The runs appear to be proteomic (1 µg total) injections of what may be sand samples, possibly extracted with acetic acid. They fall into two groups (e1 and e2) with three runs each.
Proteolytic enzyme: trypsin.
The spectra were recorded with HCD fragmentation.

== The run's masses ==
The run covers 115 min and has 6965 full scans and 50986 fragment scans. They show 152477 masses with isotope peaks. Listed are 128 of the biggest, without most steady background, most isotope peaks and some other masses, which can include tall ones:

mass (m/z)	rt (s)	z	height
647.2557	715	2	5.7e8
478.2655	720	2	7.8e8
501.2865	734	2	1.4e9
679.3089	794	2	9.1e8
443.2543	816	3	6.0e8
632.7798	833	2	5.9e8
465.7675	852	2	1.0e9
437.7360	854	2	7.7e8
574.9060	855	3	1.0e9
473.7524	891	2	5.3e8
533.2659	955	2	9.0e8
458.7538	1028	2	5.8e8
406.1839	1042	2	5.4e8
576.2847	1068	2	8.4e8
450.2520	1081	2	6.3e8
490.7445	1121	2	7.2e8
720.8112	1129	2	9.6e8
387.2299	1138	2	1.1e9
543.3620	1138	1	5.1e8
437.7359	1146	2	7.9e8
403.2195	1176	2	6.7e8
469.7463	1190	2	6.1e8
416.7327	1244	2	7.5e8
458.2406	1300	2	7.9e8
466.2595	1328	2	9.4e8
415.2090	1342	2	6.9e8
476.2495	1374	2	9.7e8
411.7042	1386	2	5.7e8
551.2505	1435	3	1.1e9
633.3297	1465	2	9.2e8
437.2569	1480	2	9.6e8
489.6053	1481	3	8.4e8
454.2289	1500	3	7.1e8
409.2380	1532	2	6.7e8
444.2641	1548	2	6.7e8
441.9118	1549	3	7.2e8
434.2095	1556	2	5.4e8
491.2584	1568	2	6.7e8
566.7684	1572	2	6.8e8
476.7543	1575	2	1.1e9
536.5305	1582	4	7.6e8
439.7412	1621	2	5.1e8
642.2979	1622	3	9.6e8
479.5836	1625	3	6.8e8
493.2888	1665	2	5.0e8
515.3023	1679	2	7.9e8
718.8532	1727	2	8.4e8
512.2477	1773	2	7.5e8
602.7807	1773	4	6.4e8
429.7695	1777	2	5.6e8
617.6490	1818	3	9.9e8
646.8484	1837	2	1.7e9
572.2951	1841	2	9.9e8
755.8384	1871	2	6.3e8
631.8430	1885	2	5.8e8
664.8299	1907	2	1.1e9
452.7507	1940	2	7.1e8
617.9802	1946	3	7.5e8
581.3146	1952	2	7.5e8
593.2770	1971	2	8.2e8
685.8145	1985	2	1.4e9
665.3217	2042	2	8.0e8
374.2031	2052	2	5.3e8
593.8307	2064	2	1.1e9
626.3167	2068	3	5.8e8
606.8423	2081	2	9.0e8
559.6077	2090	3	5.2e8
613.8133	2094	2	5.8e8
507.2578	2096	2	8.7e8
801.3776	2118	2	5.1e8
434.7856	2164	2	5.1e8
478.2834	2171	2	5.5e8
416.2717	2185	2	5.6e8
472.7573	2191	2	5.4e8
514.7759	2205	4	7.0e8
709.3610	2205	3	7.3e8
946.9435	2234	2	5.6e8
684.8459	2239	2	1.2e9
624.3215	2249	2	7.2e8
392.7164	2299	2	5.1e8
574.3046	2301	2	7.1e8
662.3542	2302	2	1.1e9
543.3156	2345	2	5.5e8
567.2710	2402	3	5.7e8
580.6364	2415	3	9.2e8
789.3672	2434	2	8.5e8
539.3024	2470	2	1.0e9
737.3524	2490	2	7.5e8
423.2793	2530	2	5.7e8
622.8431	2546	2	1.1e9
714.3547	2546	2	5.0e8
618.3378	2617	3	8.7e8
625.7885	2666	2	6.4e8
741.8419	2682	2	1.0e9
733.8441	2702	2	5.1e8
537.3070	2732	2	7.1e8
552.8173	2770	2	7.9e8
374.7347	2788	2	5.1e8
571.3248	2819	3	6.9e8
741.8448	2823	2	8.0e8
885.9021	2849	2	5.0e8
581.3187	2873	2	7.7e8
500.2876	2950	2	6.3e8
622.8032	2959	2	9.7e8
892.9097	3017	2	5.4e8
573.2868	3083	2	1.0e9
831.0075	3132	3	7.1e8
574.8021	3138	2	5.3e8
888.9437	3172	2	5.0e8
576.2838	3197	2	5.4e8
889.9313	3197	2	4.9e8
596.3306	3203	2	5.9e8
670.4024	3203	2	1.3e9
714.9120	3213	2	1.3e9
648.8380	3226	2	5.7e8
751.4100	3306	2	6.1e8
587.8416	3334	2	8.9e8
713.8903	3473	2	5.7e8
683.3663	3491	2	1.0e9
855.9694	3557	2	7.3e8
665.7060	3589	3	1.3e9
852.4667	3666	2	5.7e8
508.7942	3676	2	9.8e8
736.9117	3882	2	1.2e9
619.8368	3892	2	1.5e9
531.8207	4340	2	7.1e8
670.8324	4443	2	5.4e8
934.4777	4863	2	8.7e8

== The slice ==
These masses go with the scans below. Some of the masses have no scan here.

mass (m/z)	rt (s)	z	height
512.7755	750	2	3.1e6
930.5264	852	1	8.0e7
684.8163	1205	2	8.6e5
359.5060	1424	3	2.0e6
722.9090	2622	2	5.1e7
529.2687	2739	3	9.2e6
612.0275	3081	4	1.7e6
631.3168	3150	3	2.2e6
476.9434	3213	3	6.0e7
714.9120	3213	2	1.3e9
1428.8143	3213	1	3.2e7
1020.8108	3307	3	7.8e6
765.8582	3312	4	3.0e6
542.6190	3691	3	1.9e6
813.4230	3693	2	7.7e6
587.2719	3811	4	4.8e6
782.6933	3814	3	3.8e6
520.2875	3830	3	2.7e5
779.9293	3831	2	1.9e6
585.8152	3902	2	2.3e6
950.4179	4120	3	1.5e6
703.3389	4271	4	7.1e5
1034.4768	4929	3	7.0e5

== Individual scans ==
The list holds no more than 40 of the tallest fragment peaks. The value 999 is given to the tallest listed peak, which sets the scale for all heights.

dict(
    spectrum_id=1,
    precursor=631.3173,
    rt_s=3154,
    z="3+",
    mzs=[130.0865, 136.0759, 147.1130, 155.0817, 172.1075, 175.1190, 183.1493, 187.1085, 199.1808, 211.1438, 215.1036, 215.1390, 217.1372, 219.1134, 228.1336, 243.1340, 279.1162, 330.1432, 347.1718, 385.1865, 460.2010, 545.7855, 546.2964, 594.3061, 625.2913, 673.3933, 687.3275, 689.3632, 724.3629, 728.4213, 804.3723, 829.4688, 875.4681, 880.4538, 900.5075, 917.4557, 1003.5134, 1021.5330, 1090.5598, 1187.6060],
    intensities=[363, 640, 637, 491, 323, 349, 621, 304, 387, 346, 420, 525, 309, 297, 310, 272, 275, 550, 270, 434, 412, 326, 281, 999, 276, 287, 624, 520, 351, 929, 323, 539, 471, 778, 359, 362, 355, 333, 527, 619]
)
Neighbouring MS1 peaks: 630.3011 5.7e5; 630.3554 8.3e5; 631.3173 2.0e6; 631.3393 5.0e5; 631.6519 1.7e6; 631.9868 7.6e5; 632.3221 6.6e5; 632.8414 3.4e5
Suggested sequence: QAFMLNPSQSVHEYLK
Certainty: strong, 90%
Matched peaks: 594.3061 is y10^2, 136.0759 is immonium Y, 147.1130 is y1, 687.3275 is b6-18, 1187.6060 is y10, 330.1432 is b3-17, 1090.5598 is y9, 689.3632 is y5, 875.4681 is y7, 460.2010 is b4-18, 130.0865 is y1-17, 1003.5134 is y8, 545.7855 is y9^2, 172.1075 is a2, 228.1336 is internal-LN, 187.1085 is internal-SV, 219.1134 is internal-AF, 279.1162 is internal-FM, 347.1718 is b3

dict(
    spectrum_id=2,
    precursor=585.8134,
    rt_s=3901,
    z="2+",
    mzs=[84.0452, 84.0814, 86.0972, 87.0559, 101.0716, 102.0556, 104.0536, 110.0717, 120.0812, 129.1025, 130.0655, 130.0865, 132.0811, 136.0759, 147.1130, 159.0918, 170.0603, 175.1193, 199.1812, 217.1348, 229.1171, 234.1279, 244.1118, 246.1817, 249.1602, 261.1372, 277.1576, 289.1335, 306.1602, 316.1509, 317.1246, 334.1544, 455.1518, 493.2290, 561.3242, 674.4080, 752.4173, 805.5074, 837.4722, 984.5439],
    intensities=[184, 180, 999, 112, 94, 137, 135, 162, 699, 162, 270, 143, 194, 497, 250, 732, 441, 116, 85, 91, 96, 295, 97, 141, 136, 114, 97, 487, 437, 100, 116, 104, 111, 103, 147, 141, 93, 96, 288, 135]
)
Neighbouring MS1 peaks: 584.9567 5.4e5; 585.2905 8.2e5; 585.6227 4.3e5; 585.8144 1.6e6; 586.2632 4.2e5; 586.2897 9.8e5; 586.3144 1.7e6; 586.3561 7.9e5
Suggested sequence: WFYLTDVVK
Certainty: very strong, 99%
Matched peaks: 86.0972 is immonium L/I, 159.0918 is immonium W, 120.0812 is immonium F, 136.0759 is immonium Y, 306.1602 is a2, 837.4722 is y7, 147.1130 is y1, 84.0814 is immonium K-17, 129.1025 is y1-18, 561.3242 is y5, 130.0865 is y1-17, 674.4080 is y6, 246.1817 is y2, 984.5439 is y8, 334.1544 is b2, 493.2290 is internal-YLTD, 316.1509 is internal-TDV

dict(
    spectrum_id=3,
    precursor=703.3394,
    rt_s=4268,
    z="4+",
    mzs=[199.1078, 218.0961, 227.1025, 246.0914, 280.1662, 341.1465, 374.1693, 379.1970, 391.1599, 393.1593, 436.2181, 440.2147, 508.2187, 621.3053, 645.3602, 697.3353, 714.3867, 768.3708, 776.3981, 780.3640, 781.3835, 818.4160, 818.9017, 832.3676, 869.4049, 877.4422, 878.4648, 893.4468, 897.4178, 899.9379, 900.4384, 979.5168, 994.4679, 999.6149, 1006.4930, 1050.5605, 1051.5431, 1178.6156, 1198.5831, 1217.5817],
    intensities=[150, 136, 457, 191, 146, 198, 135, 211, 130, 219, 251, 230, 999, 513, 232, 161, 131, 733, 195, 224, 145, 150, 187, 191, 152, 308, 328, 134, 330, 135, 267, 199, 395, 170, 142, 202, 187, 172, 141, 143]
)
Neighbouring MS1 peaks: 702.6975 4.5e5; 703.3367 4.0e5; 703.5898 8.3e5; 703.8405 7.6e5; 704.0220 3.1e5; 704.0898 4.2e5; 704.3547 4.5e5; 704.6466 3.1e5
Suggested sequence: QPVAGFDASPVFHVSNYPEFISMDR
Certainty: weak, 60%
Matched peaks: 508.2187 is y4, 768.3708 is y6, 621.3053 is y5, 227.1025 is internal-PE, 994.4679 is y8, 897.4178 is y7, 900.4384 is b17-18^2 13C, 436.2181 is b5-17, 379.1970 is b4-17, 818.9017 is b16-17^2, 697.3353 is b7-18, 199.1078 is internal-PE-28, 1198.5831 is b12-18, 374.1693 is internal-PEF, 899.9379 is b17-18^2, 391.1599 is internal-AGFD

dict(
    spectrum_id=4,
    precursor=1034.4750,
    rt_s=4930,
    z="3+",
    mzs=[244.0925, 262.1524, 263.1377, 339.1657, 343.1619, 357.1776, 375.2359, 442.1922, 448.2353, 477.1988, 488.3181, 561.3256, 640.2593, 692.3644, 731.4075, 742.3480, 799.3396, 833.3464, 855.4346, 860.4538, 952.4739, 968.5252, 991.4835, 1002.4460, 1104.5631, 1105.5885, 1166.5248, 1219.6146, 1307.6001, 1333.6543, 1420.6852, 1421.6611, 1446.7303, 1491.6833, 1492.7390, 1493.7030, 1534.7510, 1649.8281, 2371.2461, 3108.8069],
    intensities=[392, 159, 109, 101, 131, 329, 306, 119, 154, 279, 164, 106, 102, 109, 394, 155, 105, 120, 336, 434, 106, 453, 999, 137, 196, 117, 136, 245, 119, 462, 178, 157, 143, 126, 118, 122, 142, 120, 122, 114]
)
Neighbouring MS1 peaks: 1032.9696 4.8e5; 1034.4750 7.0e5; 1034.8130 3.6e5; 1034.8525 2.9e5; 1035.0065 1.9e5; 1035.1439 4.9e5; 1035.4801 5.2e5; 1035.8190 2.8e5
Suggested sequence: QDLPTYDYWGTNNSLNDIMENEILSR
Certainty: strong, 90%
Matched peaks: 991.4835 is y8, 1333.6543 is y11, 860.4538 is y7, 731.4075 is y6, 244.0925 is b2, 357.1776 is b3, 375.2359 is y3, 477.1988 is internal-PTYD, 1219.6146 is y10, 1104.5631 is y9, 1420.6852 is y24-18^2, 488.3181 is y4, 262.1524 is y2, 1446.7303 is y12, 343.1619 is internal-LND, 640.2593 is internal-PTYDY, 339.1657 is b3-18

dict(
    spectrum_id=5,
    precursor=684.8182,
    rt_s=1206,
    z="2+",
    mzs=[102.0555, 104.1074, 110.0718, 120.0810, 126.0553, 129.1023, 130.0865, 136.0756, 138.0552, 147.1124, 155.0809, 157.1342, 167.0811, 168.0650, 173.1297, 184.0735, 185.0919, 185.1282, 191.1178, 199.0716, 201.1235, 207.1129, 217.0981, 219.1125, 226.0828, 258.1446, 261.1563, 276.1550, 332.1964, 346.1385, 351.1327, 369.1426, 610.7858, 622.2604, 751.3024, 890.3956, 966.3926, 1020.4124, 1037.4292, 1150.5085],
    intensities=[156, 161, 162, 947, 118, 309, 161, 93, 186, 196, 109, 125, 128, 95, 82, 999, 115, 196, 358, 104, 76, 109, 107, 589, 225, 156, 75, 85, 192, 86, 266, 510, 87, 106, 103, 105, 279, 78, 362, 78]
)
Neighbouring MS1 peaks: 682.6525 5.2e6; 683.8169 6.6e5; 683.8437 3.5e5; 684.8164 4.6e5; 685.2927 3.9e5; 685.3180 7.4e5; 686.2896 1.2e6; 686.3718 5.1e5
Suggested sequence: FAIASQENC[Carbamidomethyl]SNK
Certainty: very strong, 99%
Matched peaks: 120.0810 is immonium F, 219.1125 is b2, 1037.4292 is y9, 191.1178 is a2, 129.1023 is y1-18, 966.3926 is y8, 147.1124 is y1, 185.1282 is internal-AI, 332.1964 is b3, 130.0865 is y1-17, 102.0555 is immonium E, 157.1342 is internal-AI-28, 622.2604 is y5, 751.3024 is y6, 1020.4124 is y9-17, 1150.5085 is y10, 261.1563 is y2

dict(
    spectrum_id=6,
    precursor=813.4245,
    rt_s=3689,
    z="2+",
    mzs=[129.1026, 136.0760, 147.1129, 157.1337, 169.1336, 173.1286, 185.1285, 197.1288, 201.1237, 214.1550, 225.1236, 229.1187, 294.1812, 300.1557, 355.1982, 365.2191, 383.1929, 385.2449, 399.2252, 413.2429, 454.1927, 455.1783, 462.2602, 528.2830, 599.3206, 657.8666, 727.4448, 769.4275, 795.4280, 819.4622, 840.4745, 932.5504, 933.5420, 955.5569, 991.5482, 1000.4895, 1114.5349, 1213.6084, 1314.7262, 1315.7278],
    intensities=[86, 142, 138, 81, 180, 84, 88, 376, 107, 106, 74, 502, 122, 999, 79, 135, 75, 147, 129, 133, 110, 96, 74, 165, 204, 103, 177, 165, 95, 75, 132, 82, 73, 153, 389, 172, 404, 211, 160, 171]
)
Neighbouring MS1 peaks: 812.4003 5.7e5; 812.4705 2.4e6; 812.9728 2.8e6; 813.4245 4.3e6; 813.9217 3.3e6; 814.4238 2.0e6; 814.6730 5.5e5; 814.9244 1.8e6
Suggested sequence: LDALVNC[Carbamidomethyl]AGIAYAFK
Certainty: very strong, 99%
Matched peaks: 300.1557 is b3, 229.1187 is b2, 1114.5349 is y10, 1213.6084 is y11, 599.3206 is y5, 1000.4895 is y9, 769.4275 is y7, 528.2830 is y4, 385.2449 is a4, 136.0760 is immonium Y, 147.1129 is y1, 365.2191 is y3, 413.2429 is b4, 840.4745 is y8, 399.2252 is internal-DALV, 294.1812 is y2, 201.1237 is a2, 185.1285 is internal-AL, 129.1026 is y1-18, 157.1337 is internal-AL-28

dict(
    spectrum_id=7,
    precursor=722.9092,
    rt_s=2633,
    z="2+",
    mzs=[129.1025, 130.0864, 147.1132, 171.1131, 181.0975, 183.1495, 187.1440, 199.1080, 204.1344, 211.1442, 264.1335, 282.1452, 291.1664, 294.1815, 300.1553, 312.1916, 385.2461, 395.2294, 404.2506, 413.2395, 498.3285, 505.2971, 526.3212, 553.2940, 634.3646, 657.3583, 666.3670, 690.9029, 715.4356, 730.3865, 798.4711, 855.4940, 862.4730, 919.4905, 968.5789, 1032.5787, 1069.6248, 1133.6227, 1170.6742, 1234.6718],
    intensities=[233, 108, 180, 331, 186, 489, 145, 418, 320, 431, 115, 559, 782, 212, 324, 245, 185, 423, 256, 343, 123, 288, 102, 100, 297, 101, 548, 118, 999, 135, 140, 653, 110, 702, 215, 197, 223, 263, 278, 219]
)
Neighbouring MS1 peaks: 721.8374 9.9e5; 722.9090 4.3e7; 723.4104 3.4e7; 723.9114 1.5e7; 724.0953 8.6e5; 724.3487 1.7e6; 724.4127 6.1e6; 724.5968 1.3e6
Suggested sequence: IPTTIGM[Oxidation]PLTISGK
Certainty: very strong, 99%
Matched peaks: 715.4356 is y7, 291.1664 is y3, 919.4905 is y9, 855.4940 is y9-64, 282.1452 is internal-PTT-18, 666.3670 is y13^2, 183.1495 is a2, 211.1442 is b2, 395.2294 is b4-18, 199.1080 is internal-PT, 413.2395 is b4, 171.1131 is internal-IG, 300.1553 is internal-PTT, 204.1344 is y2, 634.3646 is y13-64^2, 505.2971 is y5, 1170.6742 is y12-64, 1133.6227 is y11, 404.2506 is y4, 312.1916 is b3, 129.1025 is y1-18, 1069.6248 is y11-64, 1234.6718 is y12, 968.5789 is y10-64, 294.1815 is b3-18, 1032.5787 is y10, 181.0975 is internal-PT-18, 385.2461 is a4, 147.1132 is y1, 798.4711 is y8-64, 730.3865 is b7, 498.3285 is a5, 862.4730 is y8, 130.0864 is y1-17, 526.3212 is b5, 657.3583 is y13-18^2

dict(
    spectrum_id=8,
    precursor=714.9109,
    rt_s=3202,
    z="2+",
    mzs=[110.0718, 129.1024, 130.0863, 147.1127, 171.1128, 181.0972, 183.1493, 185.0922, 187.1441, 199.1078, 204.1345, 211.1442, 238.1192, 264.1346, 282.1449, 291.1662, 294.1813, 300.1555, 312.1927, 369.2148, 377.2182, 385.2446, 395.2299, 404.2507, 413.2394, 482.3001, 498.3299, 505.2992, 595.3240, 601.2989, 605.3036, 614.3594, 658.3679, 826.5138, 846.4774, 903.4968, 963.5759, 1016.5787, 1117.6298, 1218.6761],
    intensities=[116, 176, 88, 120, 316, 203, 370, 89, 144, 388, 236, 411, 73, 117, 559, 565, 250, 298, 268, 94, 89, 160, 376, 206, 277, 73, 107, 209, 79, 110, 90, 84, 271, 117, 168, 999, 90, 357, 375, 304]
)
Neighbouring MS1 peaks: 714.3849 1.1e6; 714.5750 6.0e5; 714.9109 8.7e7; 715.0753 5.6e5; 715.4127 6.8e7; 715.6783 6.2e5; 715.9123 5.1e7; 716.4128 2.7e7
Against scan 7, this peptide measures about 16.00 Da lighter. Recurring here: scan 7's b2, b3, b4, y1, y2, y3, y4 and y5. Shifted by that mass: that scan's y8 to 846.4774, y9 to 903.4968, y10 to 1016.5787, y11 to 1117.6298, y12 to 1218.6761.
Suggested sequence: IPTTIGMPLTISGK
Certainty: very strong, 99%
Matched peaks: 903.4968 is y9, 291.1662 is y3, 282.1449 is internal-PTT-18, 211.1442 is b2, 199.1078 is internal-PT, 395.2299 is b4-18, 1117.6298 is y11, 183.1493 is a2, 1016.5787 is y10, 171.1128 is internal-IG, 1218.6761 is y12, 300.1555 is internal-PTT, 413.2394 is b4, 658.3679 is y13^2, 312.1927 is b3, 294.1813 is b3-18, 204.1345 is y2, 505.2992 is y5, 404.2507 is y4, 181.0972 is internal-PT-18, 129.1024 is y1-18, 846.4774 is y8, 385.2446 is a4, 147.1127 is y1, 601.2989 is internal-PTTIGM, 130.0863 is y1-17

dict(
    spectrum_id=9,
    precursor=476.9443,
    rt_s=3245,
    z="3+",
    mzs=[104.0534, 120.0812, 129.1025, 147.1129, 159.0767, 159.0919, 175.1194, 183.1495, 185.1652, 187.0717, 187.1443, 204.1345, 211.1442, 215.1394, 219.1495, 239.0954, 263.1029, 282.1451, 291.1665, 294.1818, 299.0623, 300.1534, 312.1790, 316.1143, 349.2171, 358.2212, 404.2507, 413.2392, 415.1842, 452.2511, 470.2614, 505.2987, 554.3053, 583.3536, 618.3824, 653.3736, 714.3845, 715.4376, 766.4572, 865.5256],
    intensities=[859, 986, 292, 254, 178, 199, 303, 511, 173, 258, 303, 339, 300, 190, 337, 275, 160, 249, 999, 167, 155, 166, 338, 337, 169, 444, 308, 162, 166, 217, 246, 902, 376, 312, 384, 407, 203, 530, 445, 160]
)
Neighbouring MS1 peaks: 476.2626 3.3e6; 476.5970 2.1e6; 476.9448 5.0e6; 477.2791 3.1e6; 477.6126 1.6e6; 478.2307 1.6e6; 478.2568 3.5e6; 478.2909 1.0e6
Same neutral mass as scan 8, in a different charge state. The peaks in common include that scan's b2, b4, y1, y2, y3, y4 and y5.
Suggested sequence: IPTTIGMPLTISGK
Certainty: very strong, 99%
Matched peaks: 291.1665 is y3, 505.2987 is y5, 104.0534 is immonium M, 715.4376 is y7, 183.1495 is a2, 358.2212 is y7^2, 618.3824 is y6, 204.1345 is y2, 404.2507 is y4, 187.1443 is internal-TI-28, 211.1442 is b2, 129.1025 is y1-18, 147.1129 is y1, 282.1451 is internal-PTT-18, 470.2614 is internal-PTTIG, 452.2511 is y9^2, 714.3845 is b7, 215.1394 is internal-TI, 349.2171 is y7-18^2, 294.1818 is b3-18, 300.1534 is internal-PTT, 413.2392 is b4

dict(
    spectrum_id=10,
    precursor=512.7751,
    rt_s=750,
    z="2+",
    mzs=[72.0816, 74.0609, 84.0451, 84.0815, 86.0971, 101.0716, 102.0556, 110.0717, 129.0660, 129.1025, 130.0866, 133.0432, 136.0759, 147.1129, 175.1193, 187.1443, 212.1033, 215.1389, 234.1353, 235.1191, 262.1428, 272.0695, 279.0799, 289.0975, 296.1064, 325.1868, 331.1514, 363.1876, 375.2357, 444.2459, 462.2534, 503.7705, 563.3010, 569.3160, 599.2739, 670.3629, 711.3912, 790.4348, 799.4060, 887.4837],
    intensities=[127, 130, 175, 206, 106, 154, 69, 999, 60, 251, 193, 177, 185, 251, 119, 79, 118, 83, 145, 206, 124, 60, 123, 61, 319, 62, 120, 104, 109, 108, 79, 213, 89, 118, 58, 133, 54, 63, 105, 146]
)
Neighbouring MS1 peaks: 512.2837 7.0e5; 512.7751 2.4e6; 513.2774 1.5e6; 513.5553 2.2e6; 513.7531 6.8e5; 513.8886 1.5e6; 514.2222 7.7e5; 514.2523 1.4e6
Suggested sequence: HPNITVTDK
Certainty: very strong, 99%
Matched peaks: 110.0717 is immonium H, 129.1025 is y1-18, 147.1129 is y1, 503.7705 is precursor-18^2, 84.0815 is immonium K-17, 235.1191 is b2, 130.0866 is y1-17, 887.4837 is y8, 74.0609 is immonium T, 72.0816 is immonium V, 262.1428 is y2, 331.1514 is b3-18, 212.1033 is internal-PN, 444.2459 is y8^2, 86.0971 is immonium L/I, 363.1876 is y3, 215.1389 is internal-IT, 187.1443 is internal-IT-28, 790.4348 is y7, 325.1868 is internal-PNI
Probably mixed in: C[Carbamidomethyl]YQC[Carbamidomethyl]QETGHISR [z=3] - 175.1193 is y1, 375.2357 is y3, 569.3160 is y5, 670.3629 is y6, 799.4060 is y7

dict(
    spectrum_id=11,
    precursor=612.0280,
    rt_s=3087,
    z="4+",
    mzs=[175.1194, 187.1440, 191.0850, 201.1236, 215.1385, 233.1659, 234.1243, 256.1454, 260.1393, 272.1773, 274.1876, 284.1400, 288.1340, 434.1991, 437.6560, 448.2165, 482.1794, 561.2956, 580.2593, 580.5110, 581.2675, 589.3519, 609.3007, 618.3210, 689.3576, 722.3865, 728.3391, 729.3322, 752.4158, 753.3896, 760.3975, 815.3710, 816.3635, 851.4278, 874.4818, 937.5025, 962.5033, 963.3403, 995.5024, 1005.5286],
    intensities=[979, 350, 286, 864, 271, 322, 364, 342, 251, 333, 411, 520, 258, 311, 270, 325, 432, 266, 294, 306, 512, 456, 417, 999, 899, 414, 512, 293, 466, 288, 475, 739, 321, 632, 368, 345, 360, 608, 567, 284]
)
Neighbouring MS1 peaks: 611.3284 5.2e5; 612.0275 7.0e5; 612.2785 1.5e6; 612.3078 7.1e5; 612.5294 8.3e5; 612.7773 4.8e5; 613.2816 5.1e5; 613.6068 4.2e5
Suggested sequence: GAPWINVHTEDGSEHSFFGSDR
Certainty: weak, 60%
Matched peaks: 175.1194 is y1, 815.3710 is y7, 581.2675 is y5, 728.3391 is y6, 434.1991 is y4

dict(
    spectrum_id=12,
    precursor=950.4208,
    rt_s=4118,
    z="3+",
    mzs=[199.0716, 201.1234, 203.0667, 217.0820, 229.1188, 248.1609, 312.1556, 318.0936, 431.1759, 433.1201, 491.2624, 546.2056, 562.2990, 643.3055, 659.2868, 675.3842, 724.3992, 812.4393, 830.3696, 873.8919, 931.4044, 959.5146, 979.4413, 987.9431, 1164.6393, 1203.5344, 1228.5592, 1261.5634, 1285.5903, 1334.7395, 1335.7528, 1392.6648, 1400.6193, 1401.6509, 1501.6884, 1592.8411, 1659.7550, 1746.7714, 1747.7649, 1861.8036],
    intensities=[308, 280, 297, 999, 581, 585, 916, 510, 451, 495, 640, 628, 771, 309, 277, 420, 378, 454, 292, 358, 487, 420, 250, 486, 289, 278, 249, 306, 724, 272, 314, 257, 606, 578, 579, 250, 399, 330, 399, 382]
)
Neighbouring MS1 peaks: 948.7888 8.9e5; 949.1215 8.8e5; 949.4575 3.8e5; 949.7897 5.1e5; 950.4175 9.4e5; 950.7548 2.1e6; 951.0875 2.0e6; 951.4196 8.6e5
Suggested sequence: DTLDSDDLLDSGTTDGN[Ammonia-loss]GDFHLAGWTK
Certainty: moderate, 70%
Matched peaks: 217.0820 is b2, 312.1556 is b3-18, 562.2990 is y5, 1285.5903 is y12, 491.2624 is y4, 1400.6193 is y13, 248.1609 is y2, 229.1188 is internal-LD, 1501.6884 is y14, 318.0936 is internal-DSD, 433.1201 is internal-DSDD, 931.4044 is y18^2, 987.9431 is y19^2, 812.4393 is y7, 431.1759 is internal-LDSD, 959.5146 is y8, 675.3842 is y6, 1659.7550 is y16, 1747.7649 is y17 13C, 1861.8036 is y18, 873.8919 is y17^2, 1746.7714 is y17, 643.3055 is y12^2, 199.0716 is b2-18, 203.0667 is internal-DS, 830.3696 is y16^2, 201.1234 is internal-LD-28, 979.4413 is y19-17^2, 1228.5592 is y11

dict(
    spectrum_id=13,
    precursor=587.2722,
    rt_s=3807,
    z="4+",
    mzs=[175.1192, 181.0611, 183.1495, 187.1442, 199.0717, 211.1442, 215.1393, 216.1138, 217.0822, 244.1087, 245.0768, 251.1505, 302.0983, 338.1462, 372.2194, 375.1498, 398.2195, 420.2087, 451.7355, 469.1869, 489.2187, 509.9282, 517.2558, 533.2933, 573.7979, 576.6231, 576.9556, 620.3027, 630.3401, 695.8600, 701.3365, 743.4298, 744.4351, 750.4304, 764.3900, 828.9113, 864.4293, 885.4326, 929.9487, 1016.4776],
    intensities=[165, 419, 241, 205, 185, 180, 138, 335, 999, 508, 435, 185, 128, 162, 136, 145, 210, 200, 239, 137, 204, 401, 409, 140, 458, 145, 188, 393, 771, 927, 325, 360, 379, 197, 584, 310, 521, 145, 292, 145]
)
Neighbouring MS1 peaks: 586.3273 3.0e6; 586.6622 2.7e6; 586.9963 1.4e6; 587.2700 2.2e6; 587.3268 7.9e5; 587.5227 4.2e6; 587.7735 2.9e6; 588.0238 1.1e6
Suggested sequence: DEGWMAEHMLIMGVTRPC[Carbamidomethyl]GR
Certainty: very strong, 99%
Matched peaks: 217.0822 is a2, 695.8600 is y12^2, 630.3401 is y11^2, 764.3900 is y13^2, 864.4293 is y15^2, 244.1087 is internal-GW, 573.7979 is y10^2, 245.0768 is b2, 517.2558 is y9^2, 509.9282 is y13^3, 620.3027 is y16^3, 216.1138 is internal-GW-28, 701.3365 is y18^3, 828.9113 is y14^2, 929.9487 is y16^2, 451.7355 is y8^2, 576.9556 is y15^3 13C, 175.1192 is y1, 338.1462 is internal-AEH, 375.1498 is internal-GWM, 885.4326 is y8-17, 1016.4776 is y9-17, 576.6231 is y15^3, 469.1869 is internal-MAEH, 302.0983 is b3
Probably mixed in: IHFPLAAYTPLISADK [z=3] - 251.1505 is b2, 398.2195 is b3, 420.2087 is y4, 533.2933 is y5, 743.4298 is y7, 750.4304 is b7

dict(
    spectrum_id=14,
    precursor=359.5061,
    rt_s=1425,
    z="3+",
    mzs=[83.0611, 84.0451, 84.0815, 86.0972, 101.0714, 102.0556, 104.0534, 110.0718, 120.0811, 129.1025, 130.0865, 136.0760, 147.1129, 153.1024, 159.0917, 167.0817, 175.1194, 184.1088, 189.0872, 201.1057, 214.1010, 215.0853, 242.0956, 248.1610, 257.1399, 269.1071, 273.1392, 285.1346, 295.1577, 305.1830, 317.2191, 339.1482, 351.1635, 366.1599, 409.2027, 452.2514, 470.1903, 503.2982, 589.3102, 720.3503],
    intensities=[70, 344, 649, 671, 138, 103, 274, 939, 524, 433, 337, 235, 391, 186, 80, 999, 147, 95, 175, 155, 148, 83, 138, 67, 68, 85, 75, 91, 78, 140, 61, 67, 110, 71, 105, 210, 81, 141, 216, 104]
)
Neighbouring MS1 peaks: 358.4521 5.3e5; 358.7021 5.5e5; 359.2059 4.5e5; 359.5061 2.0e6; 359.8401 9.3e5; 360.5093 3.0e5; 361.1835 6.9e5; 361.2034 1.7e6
Suggested sequence: QMPMHFGTK
Certainty: very strong, 99%
Matched peaks: 110.0718 is immonium H, 84.0815 is immonium K-17, 120.0811 is immonium F, 129.1025 is y1-18, 147.1129 is y1, 84.0451 is immonium Q-17, 130.0865 is y1-17, 104.0534 is immonium M, 589.3102 is y5, 452.2514 is y4, 305.1830 is y3, 101.0714 is a1, 242.0956 is b2-18, 409.2027 is y7^2, 720.3503 is y6, 285.1346 is internal-HF, 269.1071 is internal-MH, 470.1903 is b4-18, 295.1577 is y5^2, 273.1392 is y7^3, 366.1599 is internal-PMH, 257.1399 is internal-HF-28, 248.1610 is y2, 339.1482 is b3-18

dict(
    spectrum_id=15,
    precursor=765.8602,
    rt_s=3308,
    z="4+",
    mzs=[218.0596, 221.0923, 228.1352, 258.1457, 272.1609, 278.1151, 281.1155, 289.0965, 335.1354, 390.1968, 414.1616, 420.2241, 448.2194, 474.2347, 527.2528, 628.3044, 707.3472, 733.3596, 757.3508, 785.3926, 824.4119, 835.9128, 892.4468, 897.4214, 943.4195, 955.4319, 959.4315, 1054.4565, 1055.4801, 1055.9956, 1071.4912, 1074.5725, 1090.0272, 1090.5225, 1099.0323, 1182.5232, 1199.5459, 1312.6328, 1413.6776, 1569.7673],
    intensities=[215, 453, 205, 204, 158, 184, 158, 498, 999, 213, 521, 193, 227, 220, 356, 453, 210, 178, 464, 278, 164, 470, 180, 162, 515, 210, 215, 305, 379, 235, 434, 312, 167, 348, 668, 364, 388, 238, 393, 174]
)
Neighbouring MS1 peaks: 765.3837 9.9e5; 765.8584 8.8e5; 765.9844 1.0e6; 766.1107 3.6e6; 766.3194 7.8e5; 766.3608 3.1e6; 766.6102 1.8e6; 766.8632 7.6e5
Suggested sequence: GYNIAGC[Carbamidomethyl]QPSNDLTGVTLQQWETHNEK
Certainty: very strong, 99%
Matched peaks: 335.1354 is b3, 1099.0323 is y19^2, 414.1616 is internal-PSND, 943.4195 is y7, 289.0965 is internal-C[Carbamidomethyl]Q, 835.9128 is y14^2, 757.3508 is y6, 221.0923 is b2, 628.3044 is y5, 1071.4912 is y8, 1413.6776 is y11, 1199.5459 is y9, 1182.5232 is y9-17, 527.2528 is y4, 1090.5225 is y19-17^2, 1054.4565 is y8-17, 785.3926 is y13^2, 1312.6328 is y10, 448.2194 is b4, 218.0596 is internal-GC[Carbamidomethyl], 390.1968 is y3, 707.3472 is y11^2, 228.1352 is internal-NI, 258.1457 is y2-18, 420.2241 is a4, 278.1151 is internal-YN, 892.4468 is y15^2, 1569.7673 is y13, 1090.0272 is y19-18^2, 272.1609 is internal-LTG

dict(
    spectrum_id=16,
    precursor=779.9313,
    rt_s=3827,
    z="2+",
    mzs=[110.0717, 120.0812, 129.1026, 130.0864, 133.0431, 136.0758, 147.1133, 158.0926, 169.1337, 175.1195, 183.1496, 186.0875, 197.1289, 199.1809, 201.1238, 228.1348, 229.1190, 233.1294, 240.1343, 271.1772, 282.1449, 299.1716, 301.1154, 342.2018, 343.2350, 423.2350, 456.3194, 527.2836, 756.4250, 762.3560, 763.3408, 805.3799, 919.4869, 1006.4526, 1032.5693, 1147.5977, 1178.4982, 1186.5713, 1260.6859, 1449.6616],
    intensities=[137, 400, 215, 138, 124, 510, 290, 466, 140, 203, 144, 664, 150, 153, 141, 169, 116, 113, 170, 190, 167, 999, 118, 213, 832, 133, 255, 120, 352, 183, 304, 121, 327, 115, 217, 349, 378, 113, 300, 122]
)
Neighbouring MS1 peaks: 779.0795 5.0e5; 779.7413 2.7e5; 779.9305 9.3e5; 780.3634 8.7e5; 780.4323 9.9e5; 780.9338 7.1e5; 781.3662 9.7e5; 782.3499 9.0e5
Suggested sequence: NALLDLYGNELPVK
Certainty: very strong, 99%
Matched peaks: 299.1716 is b3, 343.2350 is y3, 186.0875 is b2, 136.0758 is immonium Y, 158.0926 is a2, 756.4250 is y7, 1147.5977 is y10, 919.4869 is y8, 1260.6859 is y11, 147.1133 is y1, 456.3194 is y4, 1032.5693 is y9, 129.1026 is y1-18, 342.2018 is internal-LLD, 271.1772 is a3, 282.1449 is b3-17, 197.1289 is internal-PV, 201.1238 is internal-LD-28, 169.1337 is internal-PV-28, 130.0864 is y1-17, 527.2836 is b5, 301.1154 is internal-GNE, 229.1190 is internal-LD

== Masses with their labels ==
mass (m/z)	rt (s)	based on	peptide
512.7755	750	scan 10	HPNITVTDK
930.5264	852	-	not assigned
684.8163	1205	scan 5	FAIASQENC[Carbamidomethyl]SNK
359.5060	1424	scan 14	QMPMHFGTK
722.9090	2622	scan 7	IPTTIGM[Oxidation]PLTISGK
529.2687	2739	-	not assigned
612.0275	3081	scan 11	GAPWINVHTEDGSEHSFFGSDR (uncertain)
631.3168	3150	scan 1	QAFMLNPSQSVHEYLK
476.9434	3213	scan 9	IPTTIGMPLTISGK
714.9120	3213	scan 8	IPTTIGMPLTISGK
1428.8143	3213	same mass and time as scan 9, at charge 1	IPTTIGMPLTISGK
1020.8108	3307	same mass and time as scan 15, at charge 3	GYNIAGC[Carbamidomethyl]QPSNDLTGVTLQQWETHNEK
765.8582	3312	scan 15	GYNIAGC[Carbamidomethyl]QPSNDLTGVTLQQWETHNEK
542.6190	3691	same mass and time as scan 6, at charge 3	LDALVNC[Carbamidomethyl]AGIAYAFK
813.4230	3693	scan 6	LDALVNC[Carbamidomethyl]AGIAYAFK
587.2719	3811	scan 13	DEGWMAEHMLIMGVTRPC[Carbamidomethyl]GR
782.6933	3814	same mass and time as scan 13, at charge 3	DEGWMAEHMLIMGVTRPC[Carbamidomethyl]GR
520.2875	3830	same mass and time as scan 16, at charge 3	NALLDLYGNELPVK
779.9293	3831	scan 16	NALLDLYGNELPVK
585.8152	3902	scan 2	WFYLTDVVK
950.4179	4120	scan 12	DTLDSDDLLDSGTTDGN[Ammonia-loss]GDFHLAGWTK (uncertain)
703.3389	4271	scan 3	QPVAGFDASPVFHVSNYPEFISMDR (uncertain)
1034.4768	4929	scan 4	QDLPTYDYWGTNNSLNDIMENEILSR